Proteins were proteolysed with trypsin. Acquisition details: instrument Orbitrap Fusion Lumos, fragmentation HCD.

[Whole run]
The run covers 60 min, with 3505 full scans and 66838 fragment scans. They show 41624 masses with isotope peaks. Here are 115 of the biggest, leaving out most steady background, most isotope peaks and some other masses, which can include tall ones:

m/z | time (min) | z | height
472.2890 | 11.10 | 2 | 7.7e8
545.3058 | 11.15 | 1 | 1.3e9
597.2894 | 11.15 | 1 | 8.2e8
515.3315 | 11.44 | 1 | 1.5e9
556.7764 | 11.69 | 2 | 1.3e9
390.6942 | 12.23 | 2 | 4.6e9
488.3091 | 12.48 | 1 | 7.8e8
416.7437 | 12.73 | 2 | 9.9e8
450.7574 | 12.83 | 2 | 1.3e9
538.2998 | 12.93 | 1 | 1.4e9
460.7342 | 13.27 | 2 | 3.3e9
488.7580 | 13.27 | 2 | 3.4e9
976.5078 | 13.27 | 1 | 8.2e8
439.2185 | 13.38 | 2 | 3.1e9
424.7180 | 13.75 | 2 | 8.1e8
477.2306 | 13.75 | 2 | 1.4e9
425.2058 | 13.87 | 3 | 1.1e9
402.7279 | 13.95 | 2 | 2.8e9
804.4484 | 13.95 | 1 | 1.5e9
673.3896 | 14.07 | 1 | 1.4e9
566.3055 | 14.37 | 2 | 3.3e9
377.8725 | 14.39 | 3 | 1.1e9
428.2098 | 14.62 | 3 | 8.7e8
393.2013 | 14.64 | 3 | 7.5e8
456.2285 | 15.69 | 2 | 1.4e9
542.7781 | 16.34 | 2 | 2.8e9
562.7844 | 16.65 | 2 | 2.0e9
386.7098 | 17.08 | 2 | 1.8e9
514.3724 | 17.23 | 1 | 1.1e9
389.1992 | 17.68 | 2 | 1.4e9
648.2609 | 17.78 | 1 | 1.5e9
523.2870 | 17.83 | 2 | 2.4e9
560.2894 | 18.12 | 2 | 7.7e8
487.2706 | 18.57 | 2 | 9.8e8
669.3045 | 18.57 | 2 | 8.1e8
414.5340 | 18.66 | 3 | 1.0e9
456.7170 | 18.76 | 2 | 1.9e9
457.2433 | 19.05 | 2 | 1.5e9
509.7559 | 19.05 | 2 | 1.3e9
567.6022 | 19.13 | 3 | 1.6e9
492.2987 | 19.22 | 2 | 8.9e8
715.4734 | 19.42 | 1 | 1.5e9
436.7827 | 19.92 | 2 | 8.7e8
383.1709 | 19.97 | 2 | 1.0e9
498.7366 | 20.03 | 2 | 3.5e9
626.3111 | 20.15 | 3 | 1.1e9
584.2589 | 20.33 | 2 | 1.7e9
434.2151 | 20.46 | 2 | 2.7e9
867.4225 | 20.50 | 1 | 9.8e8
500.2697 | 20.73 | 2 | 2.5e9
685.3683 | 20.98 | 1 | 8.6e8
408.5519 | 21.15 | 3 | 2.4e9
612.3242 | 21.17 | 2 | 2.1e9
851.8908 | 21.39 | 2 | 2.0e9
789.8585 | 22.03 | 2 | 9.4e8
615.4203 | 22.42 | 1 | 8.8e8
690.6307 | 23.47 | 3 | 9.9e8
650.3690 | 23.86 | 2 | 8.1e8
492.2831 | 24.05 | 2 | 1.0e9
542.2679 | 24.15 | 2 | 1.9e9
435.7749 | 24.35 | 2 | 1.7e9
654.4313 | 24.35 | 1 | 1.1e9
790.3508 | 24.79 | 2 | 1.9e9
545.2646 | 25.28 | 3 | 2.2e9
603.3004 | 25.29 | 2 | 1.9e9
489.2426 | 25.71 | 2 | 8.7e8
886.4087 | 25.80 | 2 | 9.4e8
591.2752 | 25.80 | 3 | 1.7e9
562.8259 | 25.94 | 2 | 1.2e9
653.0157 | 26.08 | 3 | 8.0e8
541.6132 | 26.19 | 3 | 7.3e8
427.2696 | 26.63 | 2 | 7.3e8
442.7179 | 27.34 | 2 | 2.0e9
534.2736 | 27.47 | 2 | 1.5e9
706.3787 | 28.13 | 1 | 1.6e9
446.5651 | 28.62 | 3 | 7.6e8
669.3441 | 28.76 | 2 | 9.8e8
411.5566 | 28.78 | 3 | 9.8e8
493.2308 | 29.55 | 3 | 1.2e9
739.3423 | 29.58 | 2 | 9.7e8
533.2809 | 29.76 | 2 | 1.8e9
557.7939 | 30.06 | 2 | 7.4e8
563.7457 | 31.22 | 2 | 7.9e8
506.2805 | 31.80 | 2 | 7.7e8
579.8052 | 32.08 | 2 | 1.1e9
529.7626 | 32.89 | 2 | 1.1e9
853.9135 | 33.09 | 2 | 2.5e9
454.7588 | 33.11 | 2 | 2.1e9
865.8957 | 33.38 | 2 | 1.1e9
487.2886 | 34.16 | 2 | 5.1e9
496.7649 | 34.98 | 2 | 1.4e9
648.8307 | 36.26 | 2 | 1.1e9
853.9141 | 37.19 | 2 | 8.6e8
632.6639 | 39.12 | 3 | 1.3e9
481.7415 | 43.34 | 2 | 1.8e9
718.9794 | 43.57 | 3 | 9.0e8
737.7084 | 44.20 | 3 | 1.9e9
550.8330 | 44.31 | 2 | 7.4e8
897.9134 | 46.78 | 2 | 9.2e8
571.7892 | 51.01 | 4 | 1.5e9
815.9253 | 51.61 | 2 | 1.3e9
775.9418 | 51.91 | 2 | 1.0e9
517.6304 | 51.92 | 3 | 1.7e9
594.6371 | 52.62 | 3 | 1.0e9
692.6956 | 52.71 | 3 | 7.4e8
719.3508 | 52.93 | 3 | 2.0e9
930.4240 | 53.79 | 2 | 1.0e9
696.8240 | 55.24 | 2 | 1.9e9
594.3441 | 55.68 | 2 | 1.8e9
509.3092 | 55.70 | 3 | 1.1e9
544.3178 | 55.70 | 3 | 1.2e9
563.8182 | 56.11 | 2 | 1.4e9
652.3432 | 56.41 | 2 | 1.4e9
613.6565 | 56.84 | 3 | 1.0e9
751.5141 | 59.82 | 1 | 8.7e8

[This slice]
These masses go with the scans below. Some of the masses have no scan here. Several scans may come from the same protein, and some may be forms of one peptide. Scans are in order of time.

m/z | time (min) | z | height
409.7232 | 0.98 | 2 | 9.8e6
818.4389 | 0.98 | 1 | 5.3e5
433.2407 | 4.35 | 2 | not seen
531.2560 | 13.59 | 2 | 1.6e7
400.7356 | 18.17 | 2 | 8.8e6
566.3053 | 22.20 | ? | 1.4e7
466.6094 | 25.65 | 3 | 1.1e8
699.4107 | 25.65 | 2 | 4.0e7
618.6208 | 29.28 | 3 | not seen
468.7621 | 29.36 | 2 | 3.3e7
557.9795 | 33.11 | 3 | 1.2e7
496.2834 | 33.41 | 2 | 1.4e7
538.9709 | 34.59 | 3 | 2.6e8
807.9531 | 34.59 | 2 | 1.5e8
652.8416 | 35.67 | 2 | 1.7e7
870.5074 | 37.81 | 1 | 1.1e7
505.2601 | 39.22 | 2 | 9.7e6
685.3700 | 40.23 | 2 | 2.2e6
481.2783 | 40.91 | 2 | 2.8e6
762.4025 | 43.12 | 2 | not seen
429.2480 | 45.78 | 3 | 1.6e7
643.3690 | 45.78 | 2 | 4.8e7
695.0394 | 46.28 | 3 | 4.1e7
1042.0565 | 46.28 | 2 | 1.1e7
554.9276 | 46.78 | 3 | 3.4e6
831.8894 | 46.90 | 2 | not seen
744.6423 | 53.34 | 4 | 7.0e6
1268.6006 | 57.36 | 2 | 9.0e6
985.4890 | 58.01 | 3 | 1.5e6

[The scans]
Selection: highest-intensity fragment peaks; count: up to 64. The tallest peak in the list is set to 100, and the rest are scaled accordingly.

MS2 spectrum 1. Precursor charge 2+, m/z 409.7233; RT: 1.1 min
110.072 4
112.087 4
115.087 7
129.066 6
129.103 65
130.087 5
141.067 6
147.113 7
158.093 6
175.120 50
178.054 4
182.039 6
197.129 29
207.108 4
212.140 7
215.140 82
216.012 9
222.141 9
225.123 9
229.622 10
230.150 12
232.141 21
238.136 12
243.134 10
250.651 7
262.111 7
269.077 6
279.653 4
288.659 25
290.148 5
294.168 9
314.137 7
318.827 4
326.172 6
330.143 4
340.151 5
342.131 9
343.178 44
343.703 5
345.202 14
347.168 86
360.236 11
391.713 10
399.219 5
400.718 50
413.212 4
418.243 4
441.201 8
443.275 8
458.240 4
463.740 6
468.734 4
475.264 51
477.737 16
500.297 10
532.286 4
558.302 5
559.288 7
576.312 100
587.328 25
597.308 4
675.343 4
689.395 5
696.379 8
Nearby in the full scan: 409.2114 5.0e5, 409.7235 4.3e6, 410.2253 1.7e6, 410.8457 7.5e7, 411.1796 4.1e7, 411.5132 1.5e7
Leading candidate: ELTKGDR - confident
Fragment matches:
112.087 immonium R-NH3
158.093 y1-NH3
175.120 y1
212.140 int. TK-H2O
215.140 a2
225.123 b2-H2O
229.622 y4-NH3^2
230.150 int. TK
238.136 y4^2
243.134 b2
279.653 y5-H2O^2
288.659 y5^2
290.148 y2
326.172 b3-H2O
330.143 y3-NH3
345.202 y6^2
347.168 y3
400.718 precursor-H2O^2
458.240 y4-NH3
475.264 y4
558.302 y5-H2O
559.288 y5-NH3
576.312 y5
689.395 y6

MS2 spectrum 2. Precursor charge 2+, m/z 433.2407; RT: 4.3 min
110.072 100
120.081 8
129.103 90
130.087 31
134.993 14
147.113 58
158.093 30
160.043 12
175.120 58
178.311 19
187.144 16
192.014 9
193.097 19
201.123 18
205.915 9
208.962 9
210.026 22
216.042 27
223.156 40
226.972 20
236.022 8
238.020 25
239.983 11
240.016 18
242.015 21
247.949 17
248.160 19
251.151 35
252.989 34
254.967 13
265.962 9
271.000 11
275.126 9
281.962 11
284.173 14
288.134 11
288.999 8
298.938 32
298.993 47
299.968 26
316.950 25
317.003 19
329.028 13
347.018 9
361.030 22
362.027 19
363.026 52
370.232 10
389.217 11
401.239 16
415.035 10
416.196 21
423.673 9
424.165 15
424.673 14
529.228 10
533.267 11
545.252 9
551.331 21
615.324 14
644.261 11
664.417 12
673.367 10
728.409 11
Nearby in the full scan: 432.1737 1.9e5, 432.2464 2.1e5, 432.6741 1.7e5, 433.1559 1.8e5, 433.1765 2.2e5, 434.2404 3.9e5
Leading candidate: HLIAM(+15.99)HK - tentative
Fragment matches:
110.072 immonium H
129.103 y1-H2O
130.087 y1-NH3
147.113 y1
223.156 a2
251.151 b2
284.173 y2
401.239 precursor-CH4SO^2
551.331 y5-CH4SO
615.324 y5
664.417 y6-CH4SO
728.409 y6

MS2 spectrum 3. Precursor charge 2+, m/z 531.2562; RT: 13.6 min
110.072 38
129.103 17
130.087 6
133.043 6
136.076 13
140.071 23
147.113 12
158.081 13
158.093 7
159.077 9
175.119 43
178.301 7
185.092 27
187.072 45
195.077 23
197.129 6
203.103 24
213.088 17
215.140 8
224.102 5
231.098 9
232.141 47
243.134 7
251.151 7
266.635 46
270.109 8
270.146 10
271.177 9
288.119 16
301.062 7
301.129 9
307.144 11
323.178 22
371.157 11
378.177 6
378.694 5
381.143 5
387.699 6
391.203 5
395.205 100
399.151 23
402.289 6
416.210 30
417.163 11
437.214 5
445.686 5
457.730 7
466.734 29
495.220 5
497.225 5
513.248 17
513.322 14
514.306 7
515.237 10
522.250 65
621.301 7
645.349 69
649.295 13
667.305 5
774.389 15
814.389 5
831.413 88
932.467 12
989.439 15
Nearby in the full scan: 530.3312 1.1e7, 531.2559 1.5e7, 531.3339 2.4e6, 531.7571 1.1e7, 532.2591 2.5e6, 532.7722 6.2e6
Leading candidate: unknown

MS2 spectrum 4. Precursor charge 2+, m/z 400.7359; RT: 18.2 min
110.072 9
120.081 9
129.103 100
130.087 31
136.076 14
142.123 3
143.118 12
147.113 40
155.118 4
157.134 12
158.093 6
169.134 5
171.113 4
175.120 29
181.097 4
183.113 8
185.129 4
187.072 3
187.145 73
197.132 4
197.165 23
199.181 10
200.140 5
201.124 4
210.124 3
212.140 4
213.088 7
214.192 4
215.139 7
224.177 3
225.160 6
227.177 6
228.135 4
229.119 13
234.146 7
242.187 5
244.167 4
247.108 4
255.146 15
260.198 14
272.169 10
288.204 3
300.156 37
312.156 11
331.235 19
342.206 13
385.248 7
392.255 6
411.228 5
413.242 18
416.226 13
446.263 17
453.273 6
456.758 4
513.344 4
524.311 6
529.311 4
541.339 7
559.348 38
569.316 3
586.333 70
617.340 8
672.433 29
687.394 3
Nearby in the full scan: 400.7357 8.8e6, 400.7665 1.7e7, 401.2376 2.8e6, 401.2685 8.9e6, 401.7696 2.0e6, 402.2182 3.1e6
Leading candidate: TIGIGSPR - confident
Fragment matches:
158.093 y1-NH3
175.120 y1
187.145 a2
197.132 b2-H2O
215.139 b2
228.135 int. GIG
244.167 a3
255.146 y2-NH3
385.248 b4
416.226 y4
529.311 y5
586.333 y6

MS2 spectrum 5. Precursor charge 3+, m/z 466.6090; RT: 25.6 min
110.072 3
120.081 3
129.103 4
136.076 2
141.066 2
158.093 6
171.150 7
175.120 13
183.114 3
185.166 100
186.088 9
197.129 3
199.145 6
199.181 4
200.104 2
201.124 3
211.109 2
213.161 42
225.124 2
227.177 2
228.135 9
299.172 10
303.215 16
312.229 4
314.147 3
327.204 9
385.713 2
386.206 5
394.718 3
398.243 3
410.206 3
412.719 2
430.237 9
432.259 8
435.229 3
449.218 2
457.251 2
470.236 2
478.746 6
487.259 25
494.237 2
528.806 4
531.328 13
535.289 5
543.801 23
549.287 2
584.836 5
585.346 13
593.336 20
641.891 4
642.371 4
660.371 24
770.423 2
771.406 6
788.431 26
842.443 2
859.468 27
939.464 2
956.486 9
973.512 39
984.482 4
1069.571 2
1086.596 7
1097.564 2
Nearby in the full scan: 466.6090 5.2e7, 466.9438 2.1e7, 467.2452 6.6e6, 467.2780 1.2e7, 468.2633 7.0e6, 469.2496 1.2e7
Leading candidate: LVVLNAQEVEKR - confident
Fragment matches:
158.093 y1-NH3
171.150 int. VV-CO
175.120 y1
185.166 a2
186.088 int. NA
199.145 int. VV
200.104 int. AQ
213.161 b2
228.135 int. LN
299.172 int. LNA
303.215 y2
312.229 b3
314.147 int. NAQ
327.204 int. VLN
385.713 y6-H2O^2
386.206 y6-NH3^2
394.718 y6^2
398.243 int. VLNA
430.237 y7^2
432.259 y3
478.746 y8-NH3^2
487.259 y8^2
531.328 y4
535.289 y9-NH3^2
543.801 y9^2
593.336 y10^2
660.371 y5
770.423 y6-H2O
771.406 y6-NH3
788.431 y6
842.443 y7-NH3
859.468 y7
956.486 y8-NH3
973.512 y8
1069.571 y9-NH3
1086.596 y9

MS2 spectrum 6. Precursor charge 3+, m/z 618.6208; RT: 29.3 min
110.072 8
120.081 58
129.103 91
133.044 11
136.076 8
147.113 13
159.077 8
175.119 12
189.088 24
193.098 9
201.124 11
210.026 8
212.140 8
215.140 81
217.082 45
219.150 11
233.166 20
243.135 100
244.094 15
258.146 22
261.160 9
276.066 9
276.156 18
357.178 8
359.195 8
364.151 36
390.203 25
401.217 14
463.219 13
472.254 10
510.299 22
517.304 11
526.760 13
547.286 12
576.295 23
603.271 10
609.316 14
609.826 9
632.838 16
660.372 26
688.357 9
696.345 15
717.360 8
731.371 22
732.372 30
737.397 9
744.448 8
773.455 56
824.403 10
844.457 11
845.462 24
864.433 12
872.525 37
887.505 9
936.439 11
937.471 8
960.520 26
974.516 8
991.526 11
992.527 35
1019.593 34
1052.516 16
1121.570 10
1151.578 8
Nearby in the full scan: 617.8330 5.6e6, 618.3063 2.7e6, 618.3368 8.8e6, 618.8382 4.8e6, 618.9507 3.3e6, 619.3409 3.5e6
Leading candidate: ADC(+57.02)DQLVDLQSHAPER - fairly confident
Fragment matches:
110.072 immonium H
133.044 immonium C(cam)
159.077 a2
175.119 y1
401.217 y3
472.254 y4
526.760 y9^2
576.295 y10^2
609.316 y5
632.838 y11^2
688.357 y12-NH3^2
696.345 y6
824.403 y7
1052.516 y9
1151.578 y10

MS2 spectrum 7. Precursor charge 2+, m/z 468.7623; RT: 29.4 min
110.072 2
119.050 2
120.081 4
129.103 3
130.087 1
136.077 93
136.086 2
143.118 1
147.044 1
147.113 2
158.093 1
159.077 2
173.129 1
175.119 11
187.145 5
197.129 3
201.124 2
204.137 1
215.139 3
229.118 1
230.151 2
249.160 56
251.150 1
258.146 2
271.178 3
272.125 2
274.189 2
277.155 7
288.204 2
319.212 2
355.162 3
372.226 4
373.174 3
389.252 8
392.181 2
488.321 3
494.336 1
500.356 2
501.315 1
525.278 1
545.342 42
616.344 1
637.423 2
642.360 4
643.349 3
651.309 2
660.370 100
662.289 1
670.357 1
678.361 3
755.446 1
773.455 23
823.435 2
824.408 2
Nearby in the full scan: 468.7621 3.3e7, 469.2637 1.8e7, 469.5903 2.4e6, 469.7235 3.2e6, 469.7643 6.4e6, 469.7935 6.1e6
Leading candidate: unidentified

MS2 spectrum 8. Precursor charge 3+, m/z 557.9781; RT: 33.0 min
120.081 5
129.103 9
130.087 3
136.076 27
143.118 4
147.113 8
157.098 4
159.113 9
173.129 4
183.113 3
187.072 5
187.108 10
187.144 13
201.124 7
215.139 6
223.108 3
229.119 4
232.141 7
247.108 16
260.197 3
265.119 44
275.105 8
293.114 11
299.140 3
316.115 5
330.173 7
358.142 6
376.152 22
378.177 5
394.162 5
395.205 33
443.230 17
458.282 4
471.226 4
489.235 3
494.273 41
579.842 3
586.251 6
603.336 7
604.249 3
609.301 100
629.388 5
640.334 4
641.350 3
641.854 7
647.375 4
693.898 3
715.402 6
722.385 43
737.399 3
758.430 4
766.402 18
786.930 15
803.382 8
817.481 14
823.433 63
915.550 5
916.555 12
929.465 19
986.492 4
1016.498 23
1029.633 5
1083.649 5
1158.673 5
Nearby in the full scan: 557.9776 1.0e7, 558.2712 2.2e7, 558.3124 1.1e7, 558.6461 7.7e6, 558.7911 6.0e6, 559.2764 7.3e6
Leading candidate: VGEEVEIVGIKD(+57.02)TVK - doubtful or VGEEVEIVGIK(+57.02)DTVK - doubtful
The doubt is over which residue is modified.
Fragment matches under the best match:
129.103 a2
130.087 y1-NH3
147.113 y1
157.098 b2
579.842 y10^2
647.375 y5
693.898 y12^2
786.930 y14^2
817.481 y7
916.555 y8
1029.633 y9
1158.673 y10

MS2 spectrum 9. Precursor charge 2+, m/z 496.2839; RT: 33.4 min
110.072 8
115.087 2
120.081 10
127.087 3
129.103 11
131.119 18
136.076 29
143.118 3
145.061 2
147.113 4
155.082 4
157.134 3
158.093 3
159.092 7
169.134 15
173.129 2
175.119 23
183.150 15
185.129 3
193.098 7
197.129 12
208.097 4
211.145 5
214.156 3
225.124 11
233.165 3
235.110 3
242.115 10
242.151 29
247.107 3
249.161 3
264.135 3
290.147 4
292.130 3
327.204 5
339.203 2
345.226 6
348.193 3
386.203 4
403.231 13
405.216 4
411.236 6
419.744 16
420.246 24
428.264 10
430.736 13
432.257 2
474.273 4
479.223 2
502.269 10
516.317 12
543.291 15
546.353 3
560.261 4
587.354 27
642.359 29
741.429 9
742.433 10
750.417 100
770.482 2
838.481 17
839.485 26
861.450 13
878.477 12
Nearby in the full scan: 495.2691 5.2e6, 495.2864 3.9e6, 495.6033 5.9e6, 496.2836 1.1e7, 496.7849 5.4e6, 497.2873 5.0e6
Leading candidate: IQYAILDR - confident
Fragment matches:
136.076 immonium Y
157.134 int. AI-CO
158.093 y1-NH3
175.119 y1
185.129 int. AI
214.156 a2
225.124 b2-NH3
235.110 int. YA
242.151 b2
264.135 int. QY-CO
290.147 y2
292.130 int. QY
348.193 int. YAI
386.203 y3-NH3
403.231 y3
405.216 b3
430.736 y7-H2O^2
516.317 y4
587.354 y5
750.417 y6
861.450 y7-NH3
878.477 y7

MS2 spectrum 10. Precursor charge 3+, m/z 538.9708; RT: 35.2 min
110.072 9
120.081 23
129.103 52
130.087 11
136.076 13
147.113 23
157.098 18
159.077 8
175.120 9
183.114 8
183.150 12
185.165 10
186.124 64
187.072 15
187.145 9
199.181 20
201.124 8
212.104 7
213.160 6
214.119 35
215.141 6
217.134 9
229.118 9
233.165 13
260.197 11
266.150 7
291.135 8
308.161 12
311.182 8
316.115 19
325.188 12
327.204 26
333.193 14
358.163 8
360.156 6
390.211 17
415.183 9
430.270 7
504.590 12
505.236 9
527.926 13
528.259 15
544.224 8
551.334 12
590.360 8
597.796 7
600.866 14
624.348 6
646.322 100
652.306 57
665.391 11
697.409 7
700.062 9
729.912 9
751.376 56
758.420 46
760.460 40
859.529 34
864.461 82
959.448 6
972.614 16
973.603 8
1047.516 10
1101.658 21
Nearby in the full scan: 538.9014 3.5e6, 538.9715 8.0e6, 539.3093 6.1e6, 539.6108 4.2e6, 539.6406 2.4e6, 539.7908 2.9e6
Leading candidate: VGEEVEIVGIKDTVK - confident
Fragment matches:
129.103 a2
130.087 y1-NH3
147.113 y1
157.098 b2
316.115 int. GEE
358.163 int. EEV
415.183 b4
430.270 y8^2
551.334 y10^2
590.360 y5
600.866 y11^2
665.391 y12^2
729.912 y13^2
758.420 y14^2
760.460 y7
859.529 y8
972.614 y9
1101.658 y10

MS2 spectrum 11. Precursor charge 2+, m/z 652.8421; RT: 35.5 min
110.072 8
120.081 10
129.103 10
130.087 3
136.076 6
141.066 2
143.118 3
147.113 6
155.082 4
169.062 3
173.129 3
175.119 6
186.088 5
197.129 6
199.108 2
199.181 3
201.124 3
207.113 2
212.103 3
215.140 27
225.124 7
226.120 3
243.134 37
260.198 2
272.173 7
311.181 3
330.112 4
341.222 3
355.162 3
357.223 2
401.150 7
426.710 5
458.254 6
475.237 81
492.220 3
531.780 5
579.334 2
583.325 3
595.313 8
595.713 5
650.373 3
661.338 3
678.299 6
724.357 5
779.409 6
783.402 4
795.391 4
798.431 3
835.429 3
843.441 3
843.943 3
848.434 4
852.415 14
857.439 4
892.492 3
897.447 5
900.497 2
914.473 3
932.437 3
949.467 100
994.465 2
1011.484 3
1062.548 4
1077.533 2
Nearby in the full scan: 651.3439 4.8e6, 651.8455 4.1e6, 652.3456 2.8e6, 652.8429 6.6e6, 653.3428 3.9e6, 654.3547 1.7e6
Leading candidate: no reliable match

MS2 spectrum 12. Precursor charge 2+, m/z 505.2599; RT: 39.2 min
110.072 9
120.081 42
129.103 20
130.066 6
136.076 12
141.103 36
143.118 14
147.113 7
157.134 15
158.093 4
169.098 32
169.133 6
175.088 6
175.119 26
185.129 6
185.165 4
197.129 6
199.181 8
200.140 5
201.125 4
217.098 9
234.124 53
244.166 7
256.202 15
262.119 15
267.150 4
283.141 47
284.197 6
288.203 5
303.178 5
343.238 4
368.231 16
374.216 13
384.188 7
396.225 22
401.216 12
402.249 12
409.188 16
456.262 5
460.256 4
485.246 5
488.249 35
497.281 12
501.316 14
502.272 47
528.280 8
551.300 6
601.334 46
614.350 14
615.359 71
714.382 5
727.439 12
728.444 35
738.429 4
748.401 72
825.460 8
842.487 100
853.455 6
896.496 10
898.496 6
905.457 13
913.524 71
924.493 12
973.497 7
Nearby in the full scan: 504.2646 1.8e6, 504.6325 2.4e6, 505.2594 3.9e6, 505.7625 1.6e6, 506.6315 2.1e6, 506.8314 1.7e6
Leading candidate: NFFLSPER - confident
Fragment matches:
120.081 immonium F
158.093 y1-NH3
175.119 y1
234.124 a2
262.119 b2
384.188 y3-NH3
401.216 y3
409.188 b3
488.249 y4
601.334 y5
748.401 y6

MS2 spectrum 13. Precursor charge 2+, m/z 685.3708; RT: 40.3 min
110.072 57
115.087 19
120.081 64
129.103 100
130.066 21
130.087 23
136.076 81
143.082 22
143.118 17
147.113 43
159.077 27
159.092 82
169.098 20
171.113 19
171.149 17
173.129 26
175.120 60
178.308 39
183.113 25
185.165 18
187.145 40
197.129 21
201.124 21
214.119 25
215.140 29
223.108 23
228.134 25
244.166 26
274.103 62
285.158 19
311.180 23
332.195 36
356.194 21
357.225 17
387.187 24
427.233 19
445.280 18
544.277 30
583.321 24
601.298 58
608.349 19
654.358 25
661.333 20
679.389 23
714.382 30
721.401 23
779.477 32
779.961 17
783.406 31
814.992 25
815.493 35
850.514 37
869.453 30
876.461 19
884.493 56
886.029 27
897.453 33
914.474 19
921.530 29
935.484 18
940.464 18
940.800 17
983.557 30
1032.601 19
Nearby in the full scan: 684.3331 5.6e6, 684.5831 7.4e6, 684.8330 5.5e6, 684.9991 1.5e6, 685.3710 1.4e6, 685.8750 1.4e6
Leading candidate: SGEIVGLLGPN(+0.98)GAGK - confident
Fragment matches:
129.103 y1-H2O
130.087 y1-NH3
147.113 y1
274.103 b3
332.195 y4
387.187 b4
544.277 y6
601.298 y7
714.382 y8
884.493 y10
983.557 y11

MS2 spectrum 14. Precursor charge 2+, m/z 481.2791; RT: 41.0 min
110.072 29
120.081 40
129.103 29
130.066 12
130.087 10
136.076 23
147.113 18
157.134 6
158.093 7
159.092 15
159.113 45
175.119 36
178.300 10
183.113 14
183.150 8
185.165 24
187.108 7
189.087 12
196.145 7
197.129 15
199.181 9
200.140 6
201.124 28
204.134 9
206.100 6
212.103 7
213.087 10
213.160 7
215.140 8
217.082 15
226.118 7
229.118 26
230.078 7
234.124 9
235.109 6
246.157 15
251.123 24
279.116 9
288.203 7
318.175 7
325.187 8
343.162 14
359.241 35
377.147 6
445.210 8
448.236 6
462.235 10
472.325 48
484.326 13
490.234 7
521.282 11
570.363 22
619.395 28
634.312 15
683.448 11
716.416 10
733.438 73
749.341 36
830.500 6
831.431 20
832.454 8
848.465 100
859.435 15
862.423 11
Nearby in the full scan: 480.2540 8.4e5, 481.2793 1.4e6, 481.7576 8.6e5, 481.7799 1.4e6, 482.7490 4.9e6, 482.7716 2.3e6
Leading candidate: IDNFLLAR - confident
Fragment matches:
120.081 immonium F
158.093 y1-NH3
175.119 y1
201.124 a2
229.118 b2
230.078 int. DN
246.157 y2
343.162 b3
359.241 y3
377.147 int. DNF
462.235 a4
472.325 y4
490.234 b4
619.395 y5
716.416 y6-NH3
733.438 y6
831.431 y7-NH3
848.465 y7

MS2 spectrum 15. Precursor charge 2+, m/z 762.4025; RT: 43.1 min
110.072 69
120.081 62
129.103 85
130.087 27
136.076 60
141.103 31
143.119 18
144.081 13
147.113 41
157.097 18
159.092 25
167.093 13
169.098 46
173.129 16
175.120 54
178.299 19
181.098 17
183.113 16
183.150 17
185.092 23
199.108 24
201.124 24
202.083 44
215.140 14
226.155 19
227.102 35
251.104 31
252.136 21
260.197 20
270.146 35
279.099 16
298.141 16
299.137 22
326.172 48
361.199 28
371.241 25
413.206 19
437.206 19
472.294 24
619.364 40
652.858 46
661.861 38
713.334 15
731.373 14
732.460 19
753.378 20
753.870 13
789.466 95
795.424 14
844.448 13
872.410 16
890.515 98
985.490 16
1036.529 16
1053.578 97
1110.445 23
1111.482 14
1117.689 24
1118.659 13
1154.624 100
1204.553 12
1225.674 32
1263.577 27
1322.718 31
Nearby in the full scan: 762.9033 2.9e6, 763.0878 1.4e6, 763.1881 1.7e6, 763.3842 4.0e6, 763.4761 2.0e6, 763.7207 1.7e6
Leading candidate: SNPATYTGIFTPVR - fairly confident
Fragment matches:
120.081 immonium F
136.076 immonium Y
141.103 int. PA-CO
169.098 int. PA
175.120 y1
181.098 int. TP-H2O
199.108 int. TP
202.083 b2
252.136 int. PAT-H2O
270.146 int. PAT
299.137 b3
371.241 y3
437.206 int. ATYT
472.294 y4
619.364 y5
652.858 y12-H2O^2
661.861 y12^2
789.466 y7
890.515 y8
1053.578 y9
1154.624 y10
1225.674 y11
1322.718 y12

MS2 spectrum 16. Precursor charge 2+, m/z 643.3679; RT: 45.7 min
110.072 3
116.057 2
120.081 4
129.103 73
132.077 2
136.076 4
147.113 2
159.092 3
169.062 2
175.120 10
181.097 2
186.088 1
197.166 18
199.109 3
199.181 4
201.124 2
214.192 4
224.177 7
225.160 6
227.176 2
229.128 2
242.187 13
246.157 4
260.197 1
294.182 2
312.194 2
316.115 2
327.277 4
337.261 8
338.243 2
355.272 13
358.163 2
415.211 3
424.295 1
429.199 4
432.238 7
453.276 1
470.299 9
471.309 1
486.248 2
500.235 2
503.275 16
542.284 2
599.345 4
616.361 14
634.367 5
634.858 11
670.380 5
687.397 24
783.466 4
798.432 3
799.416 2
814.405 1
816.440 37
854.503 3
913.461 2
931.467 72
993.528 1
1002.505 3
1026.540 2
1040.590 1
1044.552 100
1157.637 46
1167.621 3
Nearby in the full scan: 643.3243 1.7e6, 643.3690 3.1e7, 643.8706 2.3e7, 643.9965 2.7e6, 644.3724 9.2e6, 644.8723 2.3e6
Leading candidate: KLIDEAIAWAR - confident
Fragment matches:
159.092 immonium W
175.120 y1
199.181 int. LI-CO
214.192 a2
224.177 b2-H2O
225.160 b2-NH3
227.176 int. LI
229.128 y2-NH3
242.187 b2
246.157 y2
316.115 int. DEA
327.277 a3
337.261 b3-H2O
338.243 b3-NH3
355.272 b3
358.163 int. IDE
415.211 y3-NH3
429.199 int. IDEA
432.238 y3
453.276 b4-NH3
470.299 b4
486.248 y4-NH3
503.275 y4
599.345 b5
616.361 y5
634.367 precursor-H2O^2
634.858 precursor-NH3^2
670.380 b6
687.397 y6
783.466 b7
798.432 y7-H2O
799.416 y7-NH3
816.440 y7
854.503 b8
913.461 y8-H2O
931.467 y8
1026.540 y9-H2O
1040.590 b9
1044.552 y9
1157.637 y10

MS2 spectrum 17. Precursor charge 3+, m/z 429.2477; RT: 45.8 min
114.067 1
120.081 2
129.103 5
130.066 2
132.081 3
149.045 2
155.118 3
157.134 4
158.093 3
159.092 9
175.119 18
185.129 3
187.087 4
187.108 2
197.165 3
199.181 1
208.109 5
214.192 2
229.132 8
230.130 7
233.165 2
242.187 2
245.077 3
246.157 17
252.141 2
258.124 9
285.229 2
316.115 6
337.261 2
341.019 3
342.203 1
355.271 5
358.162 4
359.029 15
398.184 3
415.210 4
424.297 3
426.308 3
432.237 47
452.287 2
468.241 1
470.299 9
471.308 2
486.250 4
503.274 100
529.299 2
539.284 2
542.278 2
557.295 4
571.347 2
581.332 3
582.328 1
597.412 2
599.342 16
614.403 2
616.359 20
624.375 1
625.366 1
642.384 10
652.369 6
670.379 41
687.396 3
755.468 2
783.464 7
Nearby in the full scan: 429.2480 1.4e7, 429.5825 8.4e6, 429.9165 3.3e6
Same neutral mass as scan 16, at another charge and at about the same time. Shared peaks include scan 16's b6, b7, y1, y2, y3, y4, y5 and y6.
Leading candidate: KLIDEAIAWAR - confident
Fragment matches:
157.134 int. AI-CO
158.093 y1-NH3
159.092 immonium W
175.119 y1
185.129 int. AI
208.109 y3-NH3^2
214.192 a2
229.132 y2-NH3
230.130 int. AW-CO
242.187 b2
245.077 int. DE
246.157 y2
252.141 y4^2
258.124 int. AW
316.115 int. DEA
337.261 b3-H2O
342.203 int. LID
355.271 b3
358.162 int. IDE
415.210 y3-NH3
432.237 y3
452.287 b4-H2O
470.299 b4
486.250 y4-NH3
503.274 y4
571.347 a5
581.332 b5-H2O
599.342 b5
616.359 y5
642.384 a6
652.369 b6-H2O
670.379 b6
687.396 y6
755.468 a7
783.464 b7

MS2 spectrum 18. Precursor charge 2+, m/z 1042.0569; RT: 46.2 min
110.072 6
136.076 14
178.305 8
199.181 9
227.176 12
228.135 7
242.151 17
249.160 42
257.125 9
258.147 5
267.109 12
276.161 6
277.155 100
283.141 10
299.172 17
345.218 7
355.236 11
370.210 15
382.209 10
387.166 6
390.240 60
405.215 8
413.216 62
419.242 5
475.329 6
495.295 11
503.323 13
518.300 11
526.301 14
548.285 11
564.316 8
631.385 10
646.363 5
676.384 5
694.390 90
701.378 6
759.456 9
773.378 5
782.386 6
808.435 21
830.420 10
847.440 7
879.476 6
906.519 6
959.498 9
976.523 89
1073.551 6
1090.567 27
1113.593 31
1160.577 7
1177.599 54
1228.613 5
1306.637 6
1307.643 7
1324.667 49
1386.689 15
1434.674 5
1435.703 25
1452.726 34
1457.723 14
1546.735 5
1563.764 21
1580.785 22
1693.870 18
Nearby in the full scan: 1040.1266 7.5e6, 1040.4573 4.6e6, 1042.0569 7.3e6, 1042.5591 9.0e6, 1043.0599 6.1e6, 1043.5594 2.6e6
Leading candidate: INALTIAGTDPSGGAGIQADLK - fairly confident
Fragment matches:
228.135 b2
299.172 b3
495.295 b5-H2O
1113.593 y12
1228.613 y13
1386.689 y15
1457.723 y16

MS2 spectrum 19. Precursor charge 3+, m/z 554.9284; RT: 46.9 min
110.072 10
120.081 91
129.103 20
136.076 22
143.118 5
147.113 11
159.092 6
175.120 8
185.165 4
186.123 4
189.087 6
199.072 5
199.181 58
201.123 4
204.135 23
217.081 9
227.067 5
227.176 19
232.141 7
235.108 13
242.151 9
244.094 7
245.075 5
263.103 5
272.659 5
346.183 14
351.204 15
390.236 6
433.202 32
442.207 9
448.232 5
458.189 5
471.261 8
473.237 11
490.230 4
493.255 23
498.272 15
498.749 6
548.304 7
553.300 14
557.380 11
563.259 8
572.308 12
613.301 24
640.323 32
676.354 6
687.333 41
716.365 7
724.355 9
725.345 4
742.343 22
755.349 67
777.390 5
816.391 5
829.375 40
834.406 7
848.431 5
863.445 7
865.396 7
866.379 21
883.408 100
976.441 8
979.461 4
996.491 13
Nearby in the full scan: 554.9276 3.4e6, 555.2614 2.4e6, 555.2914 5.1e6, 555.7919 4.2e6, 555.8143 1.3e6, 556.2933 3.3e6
Leading candidate: TDKGAVDFSQ(+0.98)DFFGK - confident
Fragment matches:
120.081 immonium F
129.103 y1-H2O
147.113 y1
186.123 y2-H2O
189.087 a2
199.072 b2-H2O
204.135 y2
217.081 b2
351.204 y3
473.237 b5
498.272 y4
572.308 b6
613.301 y5
687.333 b7
742.343 y6
816.391 b8-H2O
829.375 y7
834.406 b8
976.441 y8

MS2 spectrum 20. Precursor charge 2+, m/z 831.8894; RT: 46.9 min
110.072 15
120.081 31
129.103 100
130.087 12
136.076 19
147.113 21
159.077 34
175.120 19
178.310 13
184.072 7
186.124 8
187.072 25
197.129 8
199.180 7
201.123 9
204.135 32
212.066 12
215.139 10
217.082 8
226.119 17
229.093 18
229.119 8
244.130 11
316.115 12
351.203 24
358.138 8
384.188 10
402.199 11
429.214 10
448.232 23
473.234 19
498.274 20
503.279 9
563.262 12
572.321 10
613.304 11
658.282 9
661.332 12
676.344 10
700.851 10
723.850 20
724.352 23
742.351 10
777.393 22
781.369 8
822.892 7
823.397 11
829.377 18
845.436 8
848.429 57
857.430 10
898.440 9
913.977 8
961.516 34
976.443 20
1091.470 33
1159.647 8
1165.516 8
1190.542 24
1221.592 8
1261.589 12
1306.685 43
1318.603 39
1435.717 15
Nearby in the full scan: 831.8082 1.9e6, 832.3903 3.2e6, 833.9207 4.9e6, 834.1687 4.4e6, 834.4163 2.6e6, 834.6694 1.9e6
Same neutral mass as scan 19, at another charge and at about the same time. The peaks in common include that scan's y1, y2, y3, y4, y5, y6, y7 and y8.
Leading candidate: TDKGAVDFSQ(+0.98)DFFGK - confident
Fragment matches:
120.081 immonium F
129.103 y1-H2O
130.087 y1-NH3
147.113 y1
186.124 y2-H2O
204.135 y2
217.082 b2
351.203 y3
384.188 b4-H2O
402.199 b4
473.234 b5
498.274 y4
613.304 y5
723.850 y13^2
724.352 y13^2 isotope
742.351 y6
781.369 y14^2
822.892 precursor-H2O^2
823.397 precursor-H2O^2 isotope
829.377 y7
976.443 y8
1091.470 y9
1165.516 b11
1190.542 y10
1261.589 y11
1318.603 y12

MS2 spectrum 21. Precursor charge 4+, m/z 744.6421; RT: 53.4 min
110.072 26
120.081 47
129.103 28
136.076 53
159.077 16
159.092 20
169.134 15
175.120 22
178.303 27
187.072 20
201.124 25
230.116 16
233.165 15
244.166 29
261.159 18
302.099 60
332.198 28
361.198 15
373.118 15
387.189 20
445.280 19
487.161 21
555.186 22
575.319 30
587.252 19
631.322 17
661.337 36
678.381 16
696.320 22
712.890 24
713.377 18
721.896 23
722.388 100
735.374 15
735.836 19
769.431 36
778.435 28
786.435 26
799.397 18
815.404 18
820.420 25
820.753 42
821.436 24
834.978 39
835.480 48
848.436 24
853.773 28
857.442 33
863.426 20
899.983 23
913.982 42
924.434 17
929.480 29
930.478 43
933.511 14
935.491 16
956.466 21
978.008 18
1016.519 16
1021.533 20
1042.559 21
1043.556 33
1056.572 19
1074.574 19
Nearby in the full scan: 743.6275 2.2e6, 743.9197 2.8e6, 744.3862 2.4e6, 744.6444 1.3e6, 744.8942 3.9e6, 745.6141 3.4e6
Leading candidate: VGVEAVRPEHPLASLLPC(+57.02)DNVFAIESR - fairly confident
Fragment matches:
110.072 immonium H
120.081 immonium F
129.103 a2
175.120 y1
332.198 int. FAI
373.118 int. PC(+57.02)D
487.161 int. PC(+57.02)DN
575.319 y5
678.381 b13^2
712.890 b14-H2O^2
713.377 b14-NH3^2
721.896 b14^2
722.388 y6
769.431 b15-H2O^2
778.435 b15^2
834.978 b16^2
835.480 b16^2 isotope
935.491 y8
1056.572 b10-H2O
1074.574 b10

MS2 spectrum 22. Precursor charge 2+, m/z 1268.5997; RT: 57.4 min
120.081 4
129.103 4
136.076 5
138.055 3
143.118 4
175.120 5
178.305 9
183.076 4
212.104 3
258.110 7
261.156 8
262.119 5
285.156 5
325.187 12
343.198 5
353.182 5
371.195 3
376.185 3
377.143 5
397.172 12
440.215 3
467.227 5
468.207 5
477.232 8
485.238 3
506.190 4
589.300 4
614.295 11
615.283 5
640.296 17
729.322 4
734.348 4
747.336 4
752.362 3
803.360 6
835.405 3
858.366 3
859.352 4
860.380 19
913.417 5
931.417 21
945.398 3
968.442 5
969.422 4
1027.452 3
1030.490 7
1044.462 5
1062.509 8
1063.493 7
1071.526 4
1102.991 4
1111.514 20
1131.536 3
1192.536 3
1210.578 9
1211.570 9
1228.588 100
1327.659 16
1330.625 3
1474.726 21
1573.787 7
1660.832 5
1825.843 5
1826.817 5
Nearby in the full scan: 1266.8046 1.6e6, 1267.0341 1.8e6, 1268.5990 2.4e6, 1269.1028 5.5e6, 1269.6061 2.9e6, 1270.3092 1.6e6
Leading candidate: no peptide assigned

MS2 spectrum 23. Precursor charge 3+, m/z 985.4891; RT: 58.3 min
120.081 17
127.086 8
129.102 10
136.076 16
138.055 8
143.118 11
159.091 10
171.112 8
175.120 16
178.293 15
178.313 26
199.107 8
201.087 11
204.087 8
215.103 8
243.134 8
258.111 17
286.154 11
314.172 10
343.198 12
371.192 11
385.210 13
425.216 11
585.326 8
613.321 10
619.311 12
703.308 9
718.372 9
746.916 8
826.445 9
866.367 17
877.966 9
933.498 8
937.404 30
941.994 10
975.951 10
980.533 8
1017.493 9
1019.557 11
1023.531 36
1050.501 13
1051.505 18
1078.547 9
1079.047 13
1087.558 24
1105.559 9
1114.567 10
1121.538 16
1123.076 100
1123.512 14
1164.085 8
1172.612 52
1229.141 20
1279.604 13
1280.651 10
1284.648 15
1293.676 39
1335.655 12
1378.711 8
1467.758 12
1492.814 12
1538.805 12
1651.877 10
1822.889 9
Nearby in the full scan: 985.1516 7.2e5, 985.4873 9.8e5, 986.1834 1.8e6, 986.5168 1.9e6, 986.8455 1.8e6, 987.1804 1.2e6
Leading candidate: VWTD(+57.02)EESGQTIIAGMGELHLDILVDR - doubtful or VWTDE(+57.02)ESGQTIIAGMGELHLDILVDR - doubtful or VWTDEE(+57.02)SGQTIIAGMGELHLDILVDR - doubtful
The doubt is over which residue is modified.
Fragment matches under the best match:
159.091 immonium W
175.120 y1
286.154 b2
826.445 y15^2
933.498 y17^2
1284.648 y23^2
1467.758 y13
1538.805 y14
1651.877 y15

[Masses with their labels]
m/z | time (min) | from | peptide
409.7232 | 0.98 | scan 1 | ELTKGDR
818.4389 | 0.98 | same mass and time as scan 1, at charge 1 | ELTKGDR
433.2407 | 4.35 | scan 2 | HLIAM(+15.99)HK (uncertain)
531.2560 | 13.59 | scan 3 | not assigned
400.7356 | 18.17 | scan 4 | TIGIGSPR
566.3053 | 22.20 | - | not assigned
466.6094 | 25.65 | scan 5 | LVVLNAQEVEKR
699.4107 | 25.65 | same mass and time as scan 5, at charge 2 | LVVLNAQEVEKR
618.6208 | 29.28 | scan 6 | ADC(+57.02)DQLVDLQSHAPER
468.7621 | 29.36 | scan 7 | not assigned
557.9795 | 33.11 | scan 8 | VGEEVEIVGIKD(+57.02)TVK (only a guess)
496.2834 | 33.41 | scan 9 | IQYAILDR
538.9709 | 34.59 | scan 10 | VGEEVEIVGIKDTVK
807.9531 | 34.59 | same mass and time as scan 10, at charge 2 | VGEEVEIVGIKDTVK
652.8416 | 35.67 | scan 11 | not assigned
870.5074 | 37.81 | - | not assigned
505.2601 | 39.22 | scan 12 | NFFLSPER
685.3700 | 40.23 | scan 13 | SGEIVGLLGPN(+0.98)GAGK
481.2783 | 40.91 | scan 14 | IDNFLLAR
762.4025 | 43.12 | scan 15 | SNPATYTGIFTPVR
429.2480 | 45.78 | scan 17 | KLIDEAIAWAR
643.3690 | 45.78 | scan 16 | KLIDEAIAWAR
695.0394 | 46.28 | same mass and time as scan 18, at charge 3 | INALTIAGTDPSGGAGIQADLK
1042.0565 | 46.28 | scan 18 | INALTIAGTDPSGGAGIQADLK
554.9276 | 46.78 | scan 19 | TDKGAVDFSQ(+0.98)DFFGK
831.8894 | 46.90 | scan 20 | TDKGAVDFSQ(+0.98)DFFGK
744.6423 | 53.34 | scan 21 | VGVEAVRPEHPLASLLPC(+57.02)DNVFAIESR
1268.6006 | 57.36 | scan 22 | not assigned
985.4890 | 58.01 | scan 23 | VWTD(+57.02)EESGQTIIAGMGELHLDILVDR (only a guess)